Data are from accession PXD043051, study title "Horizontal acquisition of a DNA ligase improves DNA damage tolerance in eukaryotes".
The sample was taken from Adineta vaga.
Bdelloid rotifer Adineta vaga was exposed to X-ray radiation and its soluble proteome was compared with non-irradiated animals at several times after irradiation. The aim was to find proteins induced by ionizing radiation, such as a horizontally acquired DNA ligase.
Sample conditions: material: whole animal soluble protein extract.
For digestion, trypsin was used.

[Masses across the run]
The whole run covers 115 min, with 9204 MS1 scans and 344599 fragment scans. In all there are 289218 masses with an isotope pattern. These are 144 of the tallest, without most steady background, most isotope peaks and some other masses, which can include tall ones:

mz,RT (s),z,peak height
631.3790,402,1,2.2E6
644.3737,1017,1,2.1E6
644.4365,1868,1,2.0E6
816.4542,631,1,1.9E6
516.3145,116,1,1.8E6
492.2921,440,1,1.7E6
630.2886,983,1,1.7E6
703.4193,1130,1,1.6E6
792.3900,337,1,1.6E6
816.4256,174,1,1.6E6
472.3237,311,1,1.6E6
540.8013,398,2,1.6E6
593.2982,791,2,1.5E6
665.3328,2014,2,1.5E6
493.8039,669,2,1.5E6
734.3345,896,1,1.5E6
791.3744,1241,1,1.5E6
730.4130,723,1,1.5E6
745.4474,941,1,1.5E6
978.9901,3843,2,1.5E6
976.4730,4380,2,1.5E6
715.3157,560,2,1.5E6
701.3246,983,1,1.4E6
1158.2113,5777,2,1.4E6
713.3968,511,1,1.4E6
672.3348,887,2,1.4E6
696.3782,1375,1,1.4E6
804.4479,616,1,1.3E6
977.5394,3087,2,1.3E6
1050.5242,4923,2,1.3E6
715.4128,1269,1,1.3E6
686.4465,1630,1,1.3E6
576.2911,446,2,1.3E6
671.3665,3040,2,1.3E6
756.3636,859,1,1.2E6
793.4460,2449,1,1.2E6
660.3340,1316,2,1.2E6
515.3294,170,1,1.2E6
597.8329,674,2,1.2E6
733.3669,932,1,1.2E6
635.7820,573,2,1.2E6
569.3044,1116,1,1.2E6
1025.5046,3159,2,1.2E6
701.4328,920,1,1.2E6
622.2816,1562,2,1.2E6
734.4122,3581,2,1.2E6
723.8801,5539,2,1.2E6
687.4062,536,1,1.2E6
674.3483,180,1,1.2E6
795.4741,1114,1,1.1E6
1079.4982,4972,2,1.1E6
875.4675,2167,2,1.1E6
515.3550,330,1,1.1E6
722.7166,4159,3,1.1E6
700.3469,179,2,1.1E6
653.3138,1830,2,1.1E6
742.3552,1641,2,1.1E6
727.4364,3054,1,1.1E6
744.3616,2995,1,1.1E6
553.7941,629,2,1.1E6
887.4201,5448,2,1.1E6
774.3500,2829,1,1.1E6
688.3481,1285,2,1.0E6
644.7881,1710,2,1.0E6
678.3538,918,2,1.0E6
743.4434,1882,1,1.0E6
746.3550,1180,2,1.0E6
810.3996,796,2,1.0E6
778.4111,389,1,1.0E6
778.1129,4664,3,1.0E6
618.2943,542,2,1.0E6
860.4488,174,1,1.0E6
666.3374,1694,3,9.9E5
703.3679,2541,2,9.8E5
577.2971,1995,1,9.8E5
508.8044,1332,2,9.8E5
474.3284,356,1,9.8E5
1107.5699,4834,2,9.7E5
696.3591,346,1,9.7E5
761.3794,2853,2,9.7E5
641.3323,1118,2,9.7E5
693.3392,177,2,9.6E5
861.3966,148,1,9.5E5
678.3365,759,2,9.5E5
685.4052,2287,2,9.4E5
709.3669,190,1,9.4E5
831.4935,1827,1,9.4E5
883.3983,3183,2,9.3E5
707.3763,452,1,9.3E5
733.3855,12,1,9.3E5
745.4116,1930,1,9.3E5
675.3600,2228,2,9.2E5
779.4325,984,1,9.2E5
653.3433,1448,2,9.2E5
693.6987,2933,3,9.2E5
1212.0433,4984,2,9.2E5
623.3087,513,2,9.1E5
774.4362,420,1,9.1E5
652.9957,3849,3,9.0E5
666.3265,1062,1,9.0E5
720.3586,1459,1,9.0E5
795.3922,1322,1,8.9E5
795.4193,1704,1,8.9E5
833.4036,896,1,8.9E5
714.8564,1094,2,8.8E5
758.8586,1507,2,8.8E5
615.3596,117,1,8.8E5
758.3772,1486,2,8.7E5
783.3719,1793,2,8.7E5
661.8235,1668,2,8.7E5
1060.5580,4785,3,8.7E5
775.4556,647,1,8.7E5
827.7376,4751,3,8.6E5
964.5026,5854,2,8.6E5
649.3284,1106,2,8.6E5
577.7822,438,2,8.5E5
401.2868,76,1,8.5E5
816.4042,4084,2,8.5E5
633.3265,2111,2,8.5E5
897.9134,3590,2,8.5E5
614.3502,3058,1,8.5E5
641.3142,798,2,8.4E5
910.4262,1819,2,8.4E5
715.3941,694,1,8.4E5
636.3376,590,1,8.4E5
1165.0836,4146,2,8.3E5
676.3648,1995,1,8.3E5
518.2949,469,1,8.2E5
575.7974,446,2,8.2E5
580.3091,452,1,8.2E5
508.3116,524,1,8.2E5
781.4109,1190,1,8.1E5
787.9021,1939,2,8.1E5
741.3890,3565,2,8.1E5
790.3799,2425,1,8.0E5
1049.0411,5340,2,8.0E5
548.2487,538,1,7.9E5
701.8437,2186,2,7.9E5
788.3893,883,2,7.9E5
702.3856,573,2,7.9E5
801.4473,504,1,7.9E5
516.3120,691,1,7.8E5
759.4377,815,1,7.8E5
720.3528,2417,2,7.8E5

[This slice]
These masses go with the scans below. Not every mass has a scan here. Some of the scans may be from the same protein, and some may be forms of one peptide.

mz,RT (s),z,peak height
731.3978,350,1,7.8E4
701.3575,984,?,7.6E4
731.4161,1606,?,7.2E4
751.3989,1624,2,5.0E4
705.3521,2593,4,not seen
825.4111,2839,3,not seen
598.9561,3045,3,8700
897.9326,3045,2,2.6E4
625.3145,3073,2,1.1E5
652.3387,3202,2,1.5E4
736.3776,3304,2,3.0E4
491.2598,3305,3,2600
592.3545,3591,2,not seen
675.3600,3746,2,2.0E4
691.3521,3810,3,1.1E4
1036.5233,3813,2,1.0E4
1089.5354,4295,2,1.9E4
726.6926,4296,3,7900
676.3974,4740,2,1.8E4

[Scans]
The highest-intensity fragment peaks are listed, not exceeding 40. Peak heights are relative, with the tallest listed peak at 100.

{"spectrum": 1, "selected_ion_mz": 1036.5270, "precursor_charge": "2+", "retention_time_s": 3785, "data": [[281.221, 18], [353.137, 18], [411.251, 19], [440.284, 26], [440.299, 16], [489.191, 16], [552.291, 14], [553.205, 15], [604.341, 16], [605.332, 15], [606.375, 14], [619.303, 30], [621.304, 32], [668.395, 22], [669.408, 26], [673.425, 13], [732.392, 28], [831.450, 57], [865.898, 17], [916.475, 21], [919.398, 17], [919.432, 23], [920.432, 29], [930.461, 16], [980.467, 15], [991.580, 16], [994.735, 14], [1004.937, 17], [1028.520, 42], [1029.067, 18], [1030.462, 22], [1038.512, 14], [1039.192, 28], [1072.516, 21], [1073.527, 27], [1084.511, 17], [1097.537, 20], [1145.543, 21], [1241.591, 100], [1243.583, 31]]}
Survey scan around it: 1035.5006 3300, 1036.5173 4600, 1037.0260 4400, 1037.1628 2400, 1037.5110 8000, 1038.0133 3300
Peaks accounted for:
| m/z | ion |
|---|---|
| 1241.591 | y10 |
| 831.450 | b7 |
| 621.304 | y10^2 |
| 440.284 | b4 |
| 919.432 | y7 |
| 1030.462 | y8-NH3 |
| 668.395 | b6 |
| 411.251 | y3 |
| 930.461 | y15^2 |
Likeliest peptide: IVINLDYPPQTEDYVHR 0.90

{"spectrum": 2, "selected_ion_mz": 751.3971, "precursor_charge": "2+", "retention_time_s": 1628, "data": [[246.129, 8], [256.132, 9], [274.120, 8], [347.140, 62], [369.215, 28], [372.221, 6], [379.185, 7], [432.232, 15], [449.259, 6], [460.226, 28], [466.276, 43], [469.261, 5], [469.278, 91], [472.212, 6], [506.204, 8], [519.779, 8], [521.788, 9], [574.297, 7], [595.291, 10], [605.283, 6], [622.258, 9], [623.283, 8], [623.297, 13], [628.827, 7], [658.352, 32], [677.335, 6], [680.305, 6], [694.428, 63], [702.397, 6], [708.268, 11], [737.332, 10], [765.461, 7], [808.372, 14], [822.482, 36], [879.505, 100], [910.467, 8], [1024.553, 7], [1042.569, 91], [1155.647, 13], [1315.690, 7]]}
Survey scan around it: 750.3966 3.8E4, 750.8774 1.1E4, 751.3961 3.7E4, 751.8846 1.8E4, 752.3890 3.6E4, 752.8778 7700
Peaks accounted for:
| m/z | ion |
|---|---|
| 879.505 | y9 |
| 469.278 | y4 |
| 1042.569 | y10 |
| 694.428 | y6 |
| 347.140 | b3 |
| 822.482 | y8 |
| 658.352 | y12^2 |
| 460.226 | b4 |
| 808.372 | b8 |
| 1155.647 | y11 |
| 595.291 | a5 |
| 737.332 | b7 |
| 521.788 | y10^2 |
| 246.129 | int(C[+57.0215]I-CO) |
| 274.120 | int(C[+57.0215]I) |
| 623.283 | b5 |
| 765.461 | y7 |
| 1315.690 | y12 |
| 680.305 | b6 |
| 372.221 | y3 |
| 605.283 | b5-H2O |
Likeliest peptide: SVC[+57.0215]IYGGAPKPPQK 0.99

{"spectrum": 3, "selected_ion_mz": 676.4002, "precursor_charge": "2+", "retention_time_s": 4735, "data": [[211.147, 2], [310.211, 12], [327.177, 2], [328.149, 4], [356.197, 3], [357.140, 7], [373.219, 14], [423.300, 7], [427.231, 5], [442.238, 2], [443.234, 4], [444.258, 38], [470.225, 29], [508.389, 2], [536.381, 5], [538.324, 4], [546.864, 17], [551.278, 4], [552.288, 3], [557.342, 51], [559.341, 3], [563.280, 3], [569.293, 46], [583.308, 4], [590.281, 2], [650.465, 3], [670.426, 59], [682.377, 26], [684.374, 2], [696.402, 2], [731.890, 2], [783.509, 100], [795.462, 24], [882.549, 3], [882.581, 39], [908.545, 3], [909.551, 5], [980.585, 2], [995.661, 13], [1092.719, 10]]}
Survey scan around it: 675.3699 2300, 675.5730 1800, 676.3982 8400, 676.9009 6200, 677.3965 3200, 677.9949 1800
Peaks accounted for:
| m/z | ion |
|---|---|
| 783.509 | y7 |
| 670.426 | y6 |
| 557.342 | y5 |
| 569.293 | b6 |
| 882.581 | y8 |
| 444.258 | y4 |
| 470.225 | b5 |
| 682.377 | b7 |
| 795.462 | b8 |
| 546.864 | y10^2 |
| 373.219 | y3 |
| 995.661 | y9 |
| 310.211 | int(PLV) |
| 1092.719 | y10 |
| 423.300 | int(PLVL) |
| 357.140 | b4 |
| 427.231 | y4-NH3 |
| 536.381 | int(PLVLI) |
| 551.278 | b6-H2O |
| 908.545 | b9 |
| 356.197 | y3-NH3 |
Likeliest peptide: SGDPLVLILAPTR 0.99

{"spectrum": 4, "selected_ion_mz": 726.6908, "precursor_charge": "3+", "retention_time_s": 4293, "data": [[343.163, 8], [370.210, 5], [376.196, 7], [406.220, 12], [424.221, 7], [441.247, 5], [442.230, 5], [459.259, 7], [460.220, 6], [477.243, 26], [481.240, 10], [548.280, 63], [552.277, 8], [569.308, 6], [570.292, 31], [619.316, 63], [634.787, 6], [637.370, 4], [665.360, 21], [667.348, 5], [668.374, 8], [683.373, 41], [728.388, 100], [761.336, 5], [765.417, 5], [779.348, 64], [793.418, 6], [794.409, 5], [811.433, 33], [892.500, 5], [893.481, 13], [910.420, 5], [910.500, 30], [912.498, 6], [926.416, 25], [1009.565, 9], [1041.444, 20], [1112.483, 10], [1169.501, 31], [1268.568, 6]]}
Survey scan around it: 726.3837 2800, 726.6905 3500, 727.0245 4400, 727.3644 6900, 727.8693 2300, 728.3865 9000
Peaks accounted for:
| m/z | ion |
|---|---|
| 779.348 | y7 |
| 619.316 | y6 |
| 548.280 | y5 |
| 683.373 | b6 |
| 811.433 | b7 |
| 1169.501 | y11 |
| 570.292 | b5 |
| 910.500 | b8 |
| 477.243 | y4 |
| 926.416 | y8 |
| 665.360 | b6-H2O |
| 1041.444 | y9 |
| 893.481 | b8-NH3 |
| 1112.483 | y10 |
| 1009.565 | b9 |
| 552.277 | b5-H2O |
| 343.163 | int(VGAD) |
| 376.196 | y3 |
| 424.221 | b4-H2O |
| 1268.568 | y12 |
| 634.787 | y12^2 |
| 793.418 | b7-H2O |
| 460.220 | y4-NH3 |
| 442.230 | b4 |
| 370.210 | int(QQI) |
| 794.409 | b7-NH3 |
| 441.247 | int(LAQQ) |
| 761.336 | y7-H2O |
Likeliest peptide: ELAQQIQVVGADFC[+57.0215]AATNSR 0.99

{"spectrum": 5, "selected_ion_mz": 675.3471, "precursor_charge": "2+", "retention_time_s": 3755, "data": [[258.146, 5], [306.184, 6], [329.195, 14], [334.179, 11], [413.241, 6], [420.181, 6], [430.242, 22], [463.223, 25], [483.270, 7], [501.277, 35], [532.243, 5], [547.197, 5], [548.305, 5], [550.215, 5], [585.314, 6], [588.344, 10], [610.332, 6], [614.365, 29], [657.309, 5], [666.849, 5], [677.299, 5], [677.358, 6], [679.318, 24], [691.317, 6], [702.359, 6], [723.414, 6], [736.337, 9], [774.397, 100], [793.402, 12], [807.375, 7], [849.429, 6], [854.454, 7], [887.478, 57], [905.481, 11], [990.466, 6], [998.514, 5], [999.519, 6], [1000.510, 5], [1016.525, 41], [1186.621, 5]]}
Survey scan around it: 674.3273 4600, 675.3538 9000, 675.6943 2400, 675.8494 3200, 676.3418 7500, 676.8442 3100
Peaks accounted for:
| m/z | ion |
|---|---|
| 774.397 | y7 |
| 887.478 | y8 |
| 1016.525 | y9 |
| 501.277 | y5 |
| 614.365 | y6 |
| 463.223 | b4 |
| 430.242 | y4 |
| 329.195 | y3 |
| 334.179 | b3 |
| 736.337 | b6 |
| 483.270 | y5-H2O |
| 585.314 | y11-NH3^2 |
| 413.241 | int(GLEI) |
| 999.519 | y9-H2O iso1 |
| 306.184 | a3 |
| 849.429 | b7 |
| 666.849 | prec-NH3^2 |
| 998.514 | y9-H2O |
| 1186.621 | y11 |
Likeliest peptide: YGLEIC[+57.0215]IATPGR 0.99

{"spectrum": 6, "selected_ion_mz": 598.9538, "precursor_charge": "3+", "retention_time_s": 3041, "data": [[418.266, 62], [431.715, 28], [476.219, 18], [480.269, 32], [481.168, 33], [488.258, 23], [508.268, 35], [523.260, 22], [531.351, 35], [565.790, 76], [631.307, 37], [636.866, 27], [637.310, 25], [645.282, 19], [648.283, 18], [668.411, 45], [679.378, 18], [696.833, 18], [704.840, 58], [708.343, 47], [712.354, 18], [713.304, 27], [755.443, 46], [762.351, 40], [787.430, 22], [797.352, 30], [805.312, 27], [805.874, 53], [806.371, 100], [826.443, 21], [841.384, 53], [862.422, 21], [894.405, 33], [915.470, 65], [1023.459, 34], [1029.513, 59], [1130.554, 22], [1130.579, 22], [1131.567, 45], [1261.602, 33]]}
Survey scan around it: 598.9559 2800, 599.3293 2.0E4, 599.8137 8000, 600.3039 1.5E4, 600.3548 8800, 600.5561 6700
Peaks accounted for:
| m/z | ion |
|---|---|
| 806.371 | y14^2 iso1 |
| 565.790 | y10^2 |
| 915.470 | y8 |
| 418.266 | y4 |
| 1029.513 | y9 |
| 704.840 | y12^2 |
| 805.874 | y14^2 |
| 841.384 | y15^2 |
| 755.443 | y7 |
| 762.351 | y13^2 |
| 631.307 | y11^2 |
| 531.351 | y5 |
| 1261.602 | y11 |
| 797.352 | y14-NH3^2 |
| 1130.554 | y10 |
Likeliest peptide: LASDFMTNC[+57.0215]AH[+15.9949]ITLGK 0.40

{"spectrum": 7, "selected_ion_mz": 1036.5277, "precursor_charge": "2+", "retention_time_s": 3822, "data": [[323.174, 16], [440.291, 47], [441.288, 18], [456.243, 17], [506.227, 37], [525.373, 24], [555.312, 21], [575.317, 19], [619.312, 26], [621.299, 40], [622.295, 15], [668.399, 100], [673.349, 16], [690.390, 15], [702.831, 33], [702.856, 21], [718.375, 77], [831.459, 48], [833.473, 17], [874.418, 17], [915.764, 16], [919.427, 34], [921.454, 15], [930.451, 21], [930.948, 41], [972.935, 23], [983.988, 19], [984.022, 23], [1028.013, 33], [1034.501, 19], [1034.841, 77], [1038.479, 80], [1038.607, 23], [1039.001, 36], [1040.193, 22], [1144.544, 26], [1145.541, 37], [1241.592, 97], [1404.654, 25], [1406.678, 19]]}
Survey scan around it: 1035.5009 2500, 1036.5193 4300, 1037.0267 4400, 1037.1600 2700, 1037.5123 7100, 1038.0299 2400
The same precursor as scan 1. Recurring here: scan 1's b4, b6, b7, y7, y10, y10^2 and y15^2.
Peaks accounted for:
| m/z | ion |
|---|---|
| 668.399 | b6 |
| 1241.592 | y10 |
| 831.459 | b7 |
| 440.291 | b4 |
| 930.948 | y15^2 iso1 |
| 621.299 | y10^2 |
| 506.227 | int(NLDY) |
| 1145.541 | y9 iso1 |
| 919.427 | y7 |
| 702.831 | y11^2 |
| 1028.013 | prec-NH3^2 |
| 1144.544 | y9 |
| 1404.654 | y11 |
| 930.451 | y15^2 |
| 456.243 | int(INLD) |
| 323.174 | int(PPQ) |
Likeliest peptide: IVINLDYPPQTEDYVHR 0.90

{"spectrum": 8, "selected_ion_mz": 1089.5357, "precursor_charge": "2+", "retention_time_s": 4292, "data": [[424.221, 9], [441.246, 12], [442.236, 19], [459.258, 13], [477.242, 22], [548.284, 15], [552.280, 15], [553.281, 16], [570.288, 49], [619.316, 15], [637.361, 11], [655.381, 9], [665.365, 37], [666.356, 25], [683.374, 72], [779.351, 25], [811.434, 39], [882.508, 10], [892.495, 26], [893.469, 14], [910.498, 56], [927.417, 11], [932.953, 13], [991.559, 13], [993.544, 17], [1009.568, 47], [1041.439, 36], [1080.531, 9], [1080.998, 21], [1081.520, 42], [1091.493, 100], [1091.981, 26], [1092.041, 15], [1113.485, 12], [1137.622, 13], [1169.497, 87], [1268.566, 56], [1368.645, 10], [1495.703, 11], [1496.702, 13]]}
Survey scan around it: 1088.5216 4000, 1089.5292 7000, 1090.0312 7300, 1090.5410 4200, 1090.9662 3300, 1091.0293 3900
The same neutral mass as scan 4, at another charge and at about the same time. Recurring here: that scan's b9, y4, y5, y6, y7, y9, y11 and y12.
Peaks accounted for:
| m/z | ion |
|---|---|
| 1169.497 | y11 |
| 683.374 | b6 |
| 1268.566 | y12 |
| 910.498 | b8 |
| 570.288 | b5 |
| 1009.568 | b9 |
| 811.434 | b7 |
| 665.365 | b6-H2O |
| 1041.439 | y9 |
| 892.495 | b8-H2O |
| 779.351 | y7 |
| 666.356 | b6-NH3 |
| 477.242 | y4 |
| 442.236 | b4 |
| 619.316 | y6 |
| 548.284 | y5 |
| 552.280 | b5-H2O |
| 893.469 | b8-NH3 |
| 1496.702 | y14 iso1 |
| 1137.622 | b11 |
| 932.953 | y17^2 |
| 991.559 | b9-H2O |
| 441.246 | int(LAQQ) |
| 1495.703 | y14 |
| 882.508 | a8 |
| 655.381 | a6 |
| 424.221 | b4-H2O |
| 1080.531 | prec-H2O^2 |
Likeliest peptide: ELAQQIQVVGADFC[+57.0215]AATNSR 0.99

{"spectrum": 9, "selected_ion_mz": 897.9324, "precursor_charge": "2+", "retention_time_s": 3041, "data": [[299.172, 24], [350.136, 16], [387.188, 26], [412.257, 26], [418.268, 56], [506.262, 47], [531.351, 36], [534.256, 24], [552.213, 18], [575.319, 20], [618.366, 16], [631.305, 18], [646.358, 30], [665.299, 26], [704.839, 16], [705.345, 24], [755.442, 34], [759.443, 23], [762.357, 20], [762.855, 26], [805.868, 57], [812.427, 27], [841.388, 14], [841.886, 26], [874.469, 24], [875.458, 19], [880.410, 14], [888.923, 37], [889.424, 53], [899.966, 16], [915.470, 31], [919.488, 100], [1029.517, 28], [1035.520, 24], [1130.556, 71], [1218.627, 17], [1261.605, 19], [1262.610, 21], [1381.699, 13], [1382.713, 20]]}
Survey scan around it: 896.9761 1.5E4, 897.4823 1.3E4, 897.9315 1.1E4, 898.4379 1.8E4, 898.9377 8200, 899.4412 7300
Peaks accounted for:
| m/z | ion |
|---|---|
| 1130.556 | y10 |
| 805.868 | y14^2 |
| 418.268 | y4 |
| 889.424 | prec-NH3^2 |
| 506.262 | a5 |
| 888.923 | prec-H2O^2 |
| 531.351 | y5 |
| 755.442 | y7 |
| 915.470 | y8 |
| 1029.517 | y9 |
| 665.299 | b6 |
| 387.188 | b4 |
| 762.855 | y13^2 iso1 |
| 841.886 | y15^2 iso1 |
| 534.256 | b5 |
| 705.345 | y12^2 iso1 |
| 1262.610 | y11 iso1 |
| 762.357 | y13^2 |
| 1261.605 | y11 |
| 631.305 | y11^2 |
| 350.136 | int(SDF) |
| 704.839 | y12^2 |
| 841.388 | y15^2 |
Likeliest peptide: LASDFMTNC[+57.0215]AH[+15.9949]ITLGK 0.98

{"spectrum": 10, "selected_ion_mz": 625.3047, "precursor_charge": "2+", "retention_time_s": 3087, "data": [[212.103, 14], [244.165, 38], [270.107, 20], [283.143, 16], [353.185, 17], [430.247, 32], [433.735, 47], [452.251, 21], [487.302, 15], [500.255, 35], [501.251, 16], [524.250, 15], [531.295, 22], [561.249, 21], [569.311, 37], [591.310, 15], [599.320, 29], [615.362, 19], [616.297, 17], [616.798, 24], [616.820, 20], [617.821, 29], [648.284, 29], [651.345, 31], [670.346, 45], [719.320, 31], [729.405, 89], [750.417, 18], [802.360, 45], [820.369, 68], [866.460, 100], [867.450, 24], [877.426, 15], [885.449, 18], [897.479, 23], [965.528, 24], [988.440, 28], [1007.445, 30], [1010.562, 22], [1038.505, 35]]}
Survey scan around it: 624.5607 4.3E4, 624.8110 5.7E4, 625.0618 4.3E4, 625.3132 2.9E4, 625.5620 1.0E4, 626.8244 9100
Peaks accounted for:
| m/z | ion |
|---|---|
| 820.369 | b8 |
| 802.360 | b8-H2O |
| 244.165 | y2 |
| 1038.505 | y9 |
| 430.247 | y3 |
| 719.320 | b7 |
| 648.284 | b6 |
| 988.440 | b9-H2O |
| 616.798 | prec-NH3^2 |
| 531.295 | y4 |
| 561.249 | b5 |
| 616.297 | prec-H2O^2 |
| 283.143 | b3 |
| 212.103 | b2 |
Likeliest peptide: QT[-18.0106]AMFSATWPK 0.75 or QTAMFS[-18.0106]ATWPK 0.10
The site of the modification is ambiguous.

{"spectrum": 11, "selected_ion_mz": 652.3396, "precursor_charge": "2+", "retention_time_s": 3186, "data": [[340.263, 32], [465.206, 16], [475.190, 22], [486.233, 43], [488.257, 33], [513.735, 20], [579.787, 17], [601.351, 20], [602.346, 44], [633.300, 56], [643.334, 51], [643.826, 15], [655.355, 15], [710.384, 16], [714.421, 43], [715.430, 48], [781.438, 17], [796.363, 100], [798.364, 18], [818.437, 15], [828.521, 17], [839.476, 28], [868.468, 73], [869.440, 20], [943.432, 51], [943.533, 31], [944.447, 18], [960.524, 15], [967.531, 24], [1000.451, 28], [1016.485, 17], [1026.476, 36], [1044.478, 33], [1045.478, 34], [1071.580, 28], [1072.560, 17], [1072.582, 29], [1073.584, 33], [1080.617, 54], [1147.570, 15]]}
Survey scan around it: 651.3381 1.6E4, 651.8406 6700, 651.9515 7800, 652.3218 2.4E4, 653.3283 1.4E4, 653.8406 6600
Peaks accounted for:
| m/z | ion |
|---|---|
| 796.363 | b6 |
| 633.300 | b5 |
| 643.334 | prec-H2O^2 |
| 943.432 | b7 |
| 486.233 | b4 |
| 1026.476 | b8-H2O |
| 1045.478 | b8 iso1 |
| 1044.478 | b8 |
| 513.735 | b8-H2O^2 |
| 1016.485 | a8 |
| 818.437 | y6 |
| 643.826 | prec-NH3^2 |
| 1147.570 | y9 |
Likeliest peptide: RVDDFYFTIK 0.90
Apparently also in the isolation window: MVEDIILQNAR [z=2] - b4 475.190, y4 488.257, y6 714.421, y9 1071.580

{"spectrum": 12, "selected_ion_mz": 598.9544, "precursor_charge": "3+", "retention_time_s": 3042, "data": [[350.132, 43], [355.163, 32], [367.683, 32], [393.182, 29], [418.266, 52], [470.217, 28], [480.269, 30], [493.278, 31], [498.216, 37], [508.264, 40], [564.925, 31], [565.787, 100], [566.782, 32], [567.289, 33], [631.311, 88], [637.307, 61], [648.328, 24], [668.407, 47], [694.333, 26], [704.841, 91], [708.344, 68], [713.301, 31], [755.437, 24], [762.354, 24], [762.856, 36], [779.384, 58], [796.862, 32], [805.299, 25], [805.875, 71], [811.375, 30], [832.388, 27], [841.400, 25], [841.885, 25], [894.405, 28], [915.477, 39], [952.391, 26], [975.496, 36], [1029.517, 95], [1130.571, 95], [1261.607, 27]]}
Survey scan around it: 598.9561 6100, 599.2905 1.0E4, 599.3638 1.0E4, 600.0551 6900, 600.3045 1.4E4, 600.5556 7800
Same neutral mass as scan 9, in a different charge state and at about the same time. Shared peaks include that scan's y9, y10, y11, y11^2, y12^2, y13^2, y14^2 and y15^2.
Peaks accounted for:
| m/z | ion |
|---|---|
| 565.787 | y10^2 |
| 1029.517 | y9 |
| 1130.571 | y10 |
| 704.841 | y12^2 |
| 631.311 | y11^2 |
| 805.875 | y14^2 |
| 418.266 | y4 |
| 915.477 | y8 |
| 498.216 | int(C[+57.0215]AH[+15.9949]I) |
| 762.856 | y13^2 iso1 |
| 796.862 | y14-H2O^2 |
| 832.388 | y15-H2O^2 |
| 1261.607 | y11 |
| 841.400 | y15^2 |
| 762.354 | y13^2 |
| 755.437 | y7 |
Likeliest peptide: LASDFMTNC[+57.0215]AH[+15.9949]ITLGK 0.95

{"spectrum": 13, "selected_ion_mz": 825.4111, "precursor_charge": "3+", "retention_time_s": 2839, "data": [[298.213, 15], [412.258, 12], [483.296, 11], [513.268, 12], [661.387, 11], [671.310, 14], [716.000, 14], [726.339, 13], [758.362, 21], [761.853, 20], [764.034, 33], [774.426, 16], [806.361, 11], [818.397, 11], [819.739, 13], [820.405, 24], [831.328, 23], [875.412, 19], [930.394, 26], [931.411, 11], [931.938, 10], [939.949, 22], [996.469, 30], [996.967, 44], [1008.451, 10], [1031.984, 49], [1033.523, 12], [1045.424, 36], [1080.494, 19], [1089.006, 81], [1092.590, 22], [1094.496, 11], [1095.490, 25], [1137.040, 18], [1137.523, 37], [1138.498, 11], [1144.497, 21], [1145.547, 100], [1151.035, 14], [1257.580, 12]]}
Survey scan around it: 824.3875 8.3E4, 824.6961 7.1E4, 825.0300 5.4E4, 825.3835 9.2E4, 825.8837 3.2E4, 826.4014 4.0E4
Peaks accounted for:
| m/z | ion |
|---|---|
| 1145.547 | y19^2 |
| 1089.006 | y18^2 |
| 1031.984 | y17^2 |
| 996.967 | y16^2 iso1 |
| 1045.424 | y8 |
| 764.034 | y19^3 |
| 996.469 | y16^2 |
| 930.394 | y7 |
| 831.328 | y6 |
| 1144.497 | y9 |
| 761.853 | y12^2 |
| 1080.494 | y18-NH3^2 |
| 875.412 | y14^2 |
| 1137.040 | y19-NH3^2 |
| 298.213 | b3 |
| 671.310 | y5 |
| 819.739 | prec-NH3^3 |
| 726.339 | y18^3 |
| 1257.580 | y10 |
| 412.258 | b4 |
| 483.296 | b5 |
| 818.397 | y13^2 |
Likeliest peptide: AILNANQNIHQIVDVC[+57.0215]EEHEK 0.99

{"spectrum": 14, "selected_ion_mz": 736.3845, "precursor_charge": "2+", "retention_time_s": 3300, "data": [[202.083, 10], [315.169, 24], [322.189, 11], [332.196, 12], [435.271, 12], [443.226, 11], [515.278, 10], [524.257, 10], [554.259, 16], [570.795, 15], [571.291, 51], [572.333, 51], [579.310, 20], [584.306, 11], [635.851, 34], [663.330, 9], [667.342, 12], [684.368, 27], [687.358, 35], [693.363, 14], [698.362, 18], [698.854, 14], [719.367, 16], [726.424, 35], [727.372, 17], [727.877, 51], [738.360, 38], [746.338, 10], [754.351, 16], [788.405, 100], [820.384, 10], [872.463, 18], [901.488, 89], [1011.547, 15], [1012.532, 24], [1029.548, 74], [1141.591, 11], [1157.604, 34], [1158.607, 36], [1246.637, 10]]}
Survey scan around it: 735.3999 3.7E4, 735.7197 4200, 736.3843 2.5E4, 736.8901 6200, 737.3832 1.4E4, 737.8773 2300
Peaks accounted for:
| m/z | ion |
|---|---|
| 788.405 | y6 |
| 901.488 | y7 |
| 1029.548 | y8 |
| 571.291 | b5 |
| 727.877 | prec-NH3^2 |
| 572.333 | y4 |
| 1158.607 | y9 iso1 |
| 687.358 | y5 |
| 635.851 | y10^2 |
| 1157.604 | y9 |
| 684.368 | b6 |
| 315.169 | b3 |
| 1012.532 | y8-NH3 |
| 579.310 | y9^2 |
| 727.372 | prec-H2O^2 |
| 554.259 | b5-NH3 |
| 1011.547 | y8-H2O |
| 570.795 | y9-NH3^2 |
| 435.271 | y3 |
| 667.342 | b6-NH3 |
| 443.226 | b4 |
| 322.189 | y2 |
| 202.083 | b2 |
| 515.278 | y8^2 |
Likeliest peptide: SNLQQITDHIFR 0.99

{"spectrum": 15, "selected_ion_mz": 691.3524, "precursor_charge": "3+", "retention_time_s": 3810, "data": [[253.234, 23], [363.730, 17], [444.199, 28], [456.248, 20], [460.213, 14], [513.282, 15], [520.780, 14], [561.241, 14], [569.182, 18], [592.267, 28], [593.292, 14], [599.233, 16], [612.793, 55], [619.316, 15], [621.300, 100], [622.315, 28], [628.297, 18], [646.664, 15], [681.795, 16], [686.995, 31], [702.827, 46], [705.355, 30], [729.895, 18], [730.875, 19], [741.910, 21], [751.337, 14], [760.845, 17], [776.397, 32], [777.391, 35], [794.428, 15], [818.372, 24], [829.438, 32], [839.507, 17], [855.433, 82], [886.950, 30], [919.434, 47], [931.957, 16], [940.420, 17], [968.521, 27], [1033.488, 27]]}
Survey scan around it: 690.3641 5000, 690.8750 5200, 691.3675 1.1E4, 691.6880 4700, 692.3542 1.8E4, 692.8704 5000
The same neutral mass as scan 7, in a different charge state and at about the same time. Shared peaks include that scan's y7, y10^2 and y11^2.
Peaks accounted for:
| m/z | ion |
|---|---|
| 621.300 | y10^2 |
| 612.793 | y10-NH3^2 |
| 919.434 | y7 |
| 702.827 | y11^2 |
| 818.372 | y6 |
| 460.213 | y7^2 |
| 751.337 | y12-H2O^2 |
Likeliest peptide: IVINLDYPPQTEDYVHR 0.90

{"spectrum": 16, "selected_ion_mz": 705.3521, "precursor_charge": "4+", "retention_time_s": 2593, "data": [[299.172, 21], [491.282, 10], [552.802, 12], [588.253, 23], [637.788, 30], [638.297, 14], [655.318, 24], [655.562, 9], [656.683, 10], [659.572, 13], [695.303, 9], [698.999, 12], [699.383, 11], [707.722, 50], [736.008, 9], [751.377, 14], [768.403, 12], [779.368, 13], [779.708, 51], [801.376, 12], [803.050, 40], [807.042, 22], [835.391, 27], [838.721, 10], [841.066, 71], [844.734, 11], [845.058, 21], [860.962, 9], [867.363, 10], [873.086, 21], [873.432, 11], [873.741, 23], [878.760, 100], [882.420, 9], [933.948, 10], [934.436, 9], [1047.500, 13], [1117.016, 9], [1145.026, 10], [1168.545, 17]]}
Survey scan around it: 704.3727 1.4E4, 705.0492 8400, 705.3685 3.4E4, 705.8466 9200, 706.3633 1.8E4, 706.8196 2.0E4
Relative to scan 13, the neutral mass is about 344.17 Da heavier. Shifted by that mass, divided by the ion's charge: that scan's y12^2 to 933.948 (y15^2 here), y14^2 to 1047.500 (y17^2 here), y16^2 to 1168.545 (y19^2 here), y18^3 to 841.066 (y21^3 here), y19^3 to 878.760 (y22^3 here).
Peaks accounted for:
| m/z | ion |
|---|---|
| 878.760 | y22^3 |
| 841.066 | y21^3 |
| 803.050 | y20^3 |
| 637.788 | y10^2 |
| 588.253 | y9^2 |
| 299.172 | int(LNA) |
| 1168.545 | y19^2 |
| 779.368 | y19^3 |
| 1047.500 | y17^2 |
| 801.376 | y13^2 |
| 933.948 | y15^2 |
| 491.282 | y4 |
| 695.303 | y11^2 |
Likeliest peptide: AILNANQNIHQIVDVC[+57.0215]EEHEKESK 0.90

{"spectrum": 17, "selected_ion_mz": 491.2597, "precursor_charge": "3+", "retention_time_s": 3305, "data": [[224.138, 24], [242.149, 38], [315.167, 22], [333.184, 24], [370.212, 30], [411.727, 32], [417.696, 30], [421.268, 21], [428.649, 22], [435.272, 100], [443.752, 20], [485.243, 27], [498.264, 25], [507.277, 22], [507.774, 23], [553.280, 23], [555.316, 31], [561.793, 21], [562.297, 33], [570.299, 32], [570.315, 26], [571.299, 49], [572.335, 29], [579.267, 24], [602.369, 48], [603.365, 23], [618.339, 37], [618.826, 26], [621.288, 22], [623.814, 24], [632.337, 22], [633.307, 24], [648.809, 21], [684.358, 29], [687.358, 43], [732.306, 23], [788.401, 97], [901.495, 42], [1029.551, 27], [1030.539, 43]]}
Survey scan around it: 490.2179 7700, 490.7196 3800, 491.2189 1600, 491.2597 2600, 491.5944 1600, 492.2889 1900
The same neutral mass as scan 14, at another charge and at about the same time. The peaks in common include scan 14's b3, b6, y3, y4, y5, y6, y7 and y8.
Peaks accounted for:
| m/z | ion |
|---|---|
| 435.272 | y3 |
| 788.401 | y6 |
| 687.358 | y5 |
| 901.495 | y7 |
| 570.299 | y9-H2O^2 |
| 370.212 | int(LQQ) |
| 684.358 | b6 |
| 572.335 | y4 |
| 1029.551 | y8 |
| 553.280 | b5-H2O |
| 315.167 | b3 |
Likeliest peptide: SNLQQITDHIFR 0.99

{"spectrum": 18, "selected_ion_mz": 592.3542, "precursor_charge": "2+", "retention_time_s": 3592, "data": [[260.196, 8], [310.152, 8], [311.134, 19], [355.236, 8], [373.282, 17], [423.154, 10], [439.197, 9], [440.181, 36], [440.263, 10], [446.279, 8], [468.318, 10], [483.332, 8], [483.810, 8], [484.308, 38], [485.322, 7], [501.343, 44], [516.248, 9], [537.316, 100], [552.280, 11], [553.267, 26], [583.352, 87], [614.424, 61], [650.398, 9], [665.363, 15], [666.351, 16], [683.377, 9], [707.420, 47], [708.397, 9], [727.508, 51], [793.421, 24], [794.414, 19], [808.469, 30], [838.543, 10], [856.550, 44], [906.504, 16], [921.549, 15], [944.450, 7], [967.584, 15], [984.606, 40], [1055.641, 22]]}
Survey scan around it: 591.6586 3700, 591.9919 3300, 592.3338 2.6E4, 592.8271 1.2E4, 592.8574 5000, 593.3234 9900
Peaks accounted for:
| m/z | ion |
|---|---|
| 583.352 | prec-H2O^2 |
| 614.424 | y5 |
| 727.508 | y6 |
| 501.343 | y4 |
| 856.550 | y7 |
| 984.606 | y8 |
| 484.308 | y4-NH3 |
| 440.181 | b4-NH3 |
| 553.267 | b5-NH3 |
| 793.421 | b7-H2O |
| 1055.641 | y9 |
| 311.134 | b3-NH3 |
| 794.414 | b7-NH3 |
| 373.282 | y3 |
| 666.351 | b6-NH3 |
| 906.504 | b8-H2O |
| 665.363 | b6-H2O |
| 967.584 | y8-NH3 |
| 552.280 | b5-H2O |
| 838.543 | y7-H2O |
| 468.318 | int(LIQL) |
| 683.377 | b6 |
| 439.197 | b4-H2O |
| 355.236 | int(LIQ) |
| 260.196 | y2 |
| 483.810 | y8-H2O^2 |
| 483.332 | y4-H2O |
| 310.152 | b3-H2O |
Likeliest peptide: QAQELIQLLK 0.99
Apparently also in the isolation window: FDLTGIPPAPR [z=2] - y4 440.263, y5 537.316, y6 650.398, y7 707.420, y8 808.469, y9 921.549

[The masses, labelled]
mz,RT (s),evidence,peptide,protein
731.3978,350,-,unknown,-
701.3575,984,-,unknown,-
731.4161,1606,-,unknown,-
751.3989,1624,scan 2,SVC[+57.0215]IYGGAPKPPQK,RNA helicase (A0A814SLP6)
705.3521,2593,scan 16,AILNANQNIHQIVDVC[+57.0215]EEHEKESK,RNA helicase (A0A814SLP6)
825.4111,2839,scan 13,AILNANQNIHQIVDVC[+57.0215]EEHEK,RNA helicase (A0A814SLP6)
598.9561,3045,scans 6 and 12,LASDFMTNC[+57.0215]AH[+15.9949]ITLGK,RNA helicase (A0A814SLP6)
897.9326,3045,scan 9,LASDFMTNC[+57.0215]AH[+15.9949]ITLGK,RNA helicase (A0A814SLP6)
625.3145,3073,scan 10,QT[-18.0106]AMFSATWPK (site uncertain),RNA helicase (A0A814SLP6)
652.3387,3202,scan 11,RVDDFYFTIK,a variant or close relative of RNA helicase (A0A814SLP6)
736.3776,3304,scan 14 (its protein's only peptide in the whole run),SNLQQITDHIFR,EF-hand domain-containing protein (A0A814ZST3) (rests on one peptide)
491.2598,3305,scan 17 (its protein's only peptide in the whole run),SNLQQITDHIFR,EF-hand domain-containing protein (A0A814ZST3) (rests on one peptide)
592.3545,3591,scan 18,QAQELIQLLK,RNA helicase (A0A814SLP6)
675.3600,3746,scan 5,YGLEIC[+57.0215]IATPGR,a variant or close relative of RNA helicase (A0A814SLP6)
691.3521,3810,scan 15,IVINLDYPPQTEDYVHR,RNA helicase (A0A814SLP6)
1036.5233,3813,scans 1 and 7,IVINLDYPPQTEDYVHR,RNA helicase (A0A814SLP6)
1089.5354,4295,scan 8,ELAQQIQVVGADFC[+57.0215]AATNSR,RNA helicase (A0A814SLP6)
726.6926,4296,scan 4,ELAQQIQVVGADFC[+57.0215]AATNSR,RNA helicase (A0A814SLP6)
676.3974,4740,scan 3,SGDPLVLILAPTR,RNA helicase (A0A814SLP6)

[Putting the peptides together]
- Scans 1, 2, 3, 4, 5, 7, 8, 9, 10, 11, 12, 13, 15, 16 and 18: 11 peptides of RNA helicase (BJG266_LOCUS24030, A0A814SLP6, Adineta steineri) or of its close relatives. Scan 6 may belong here too.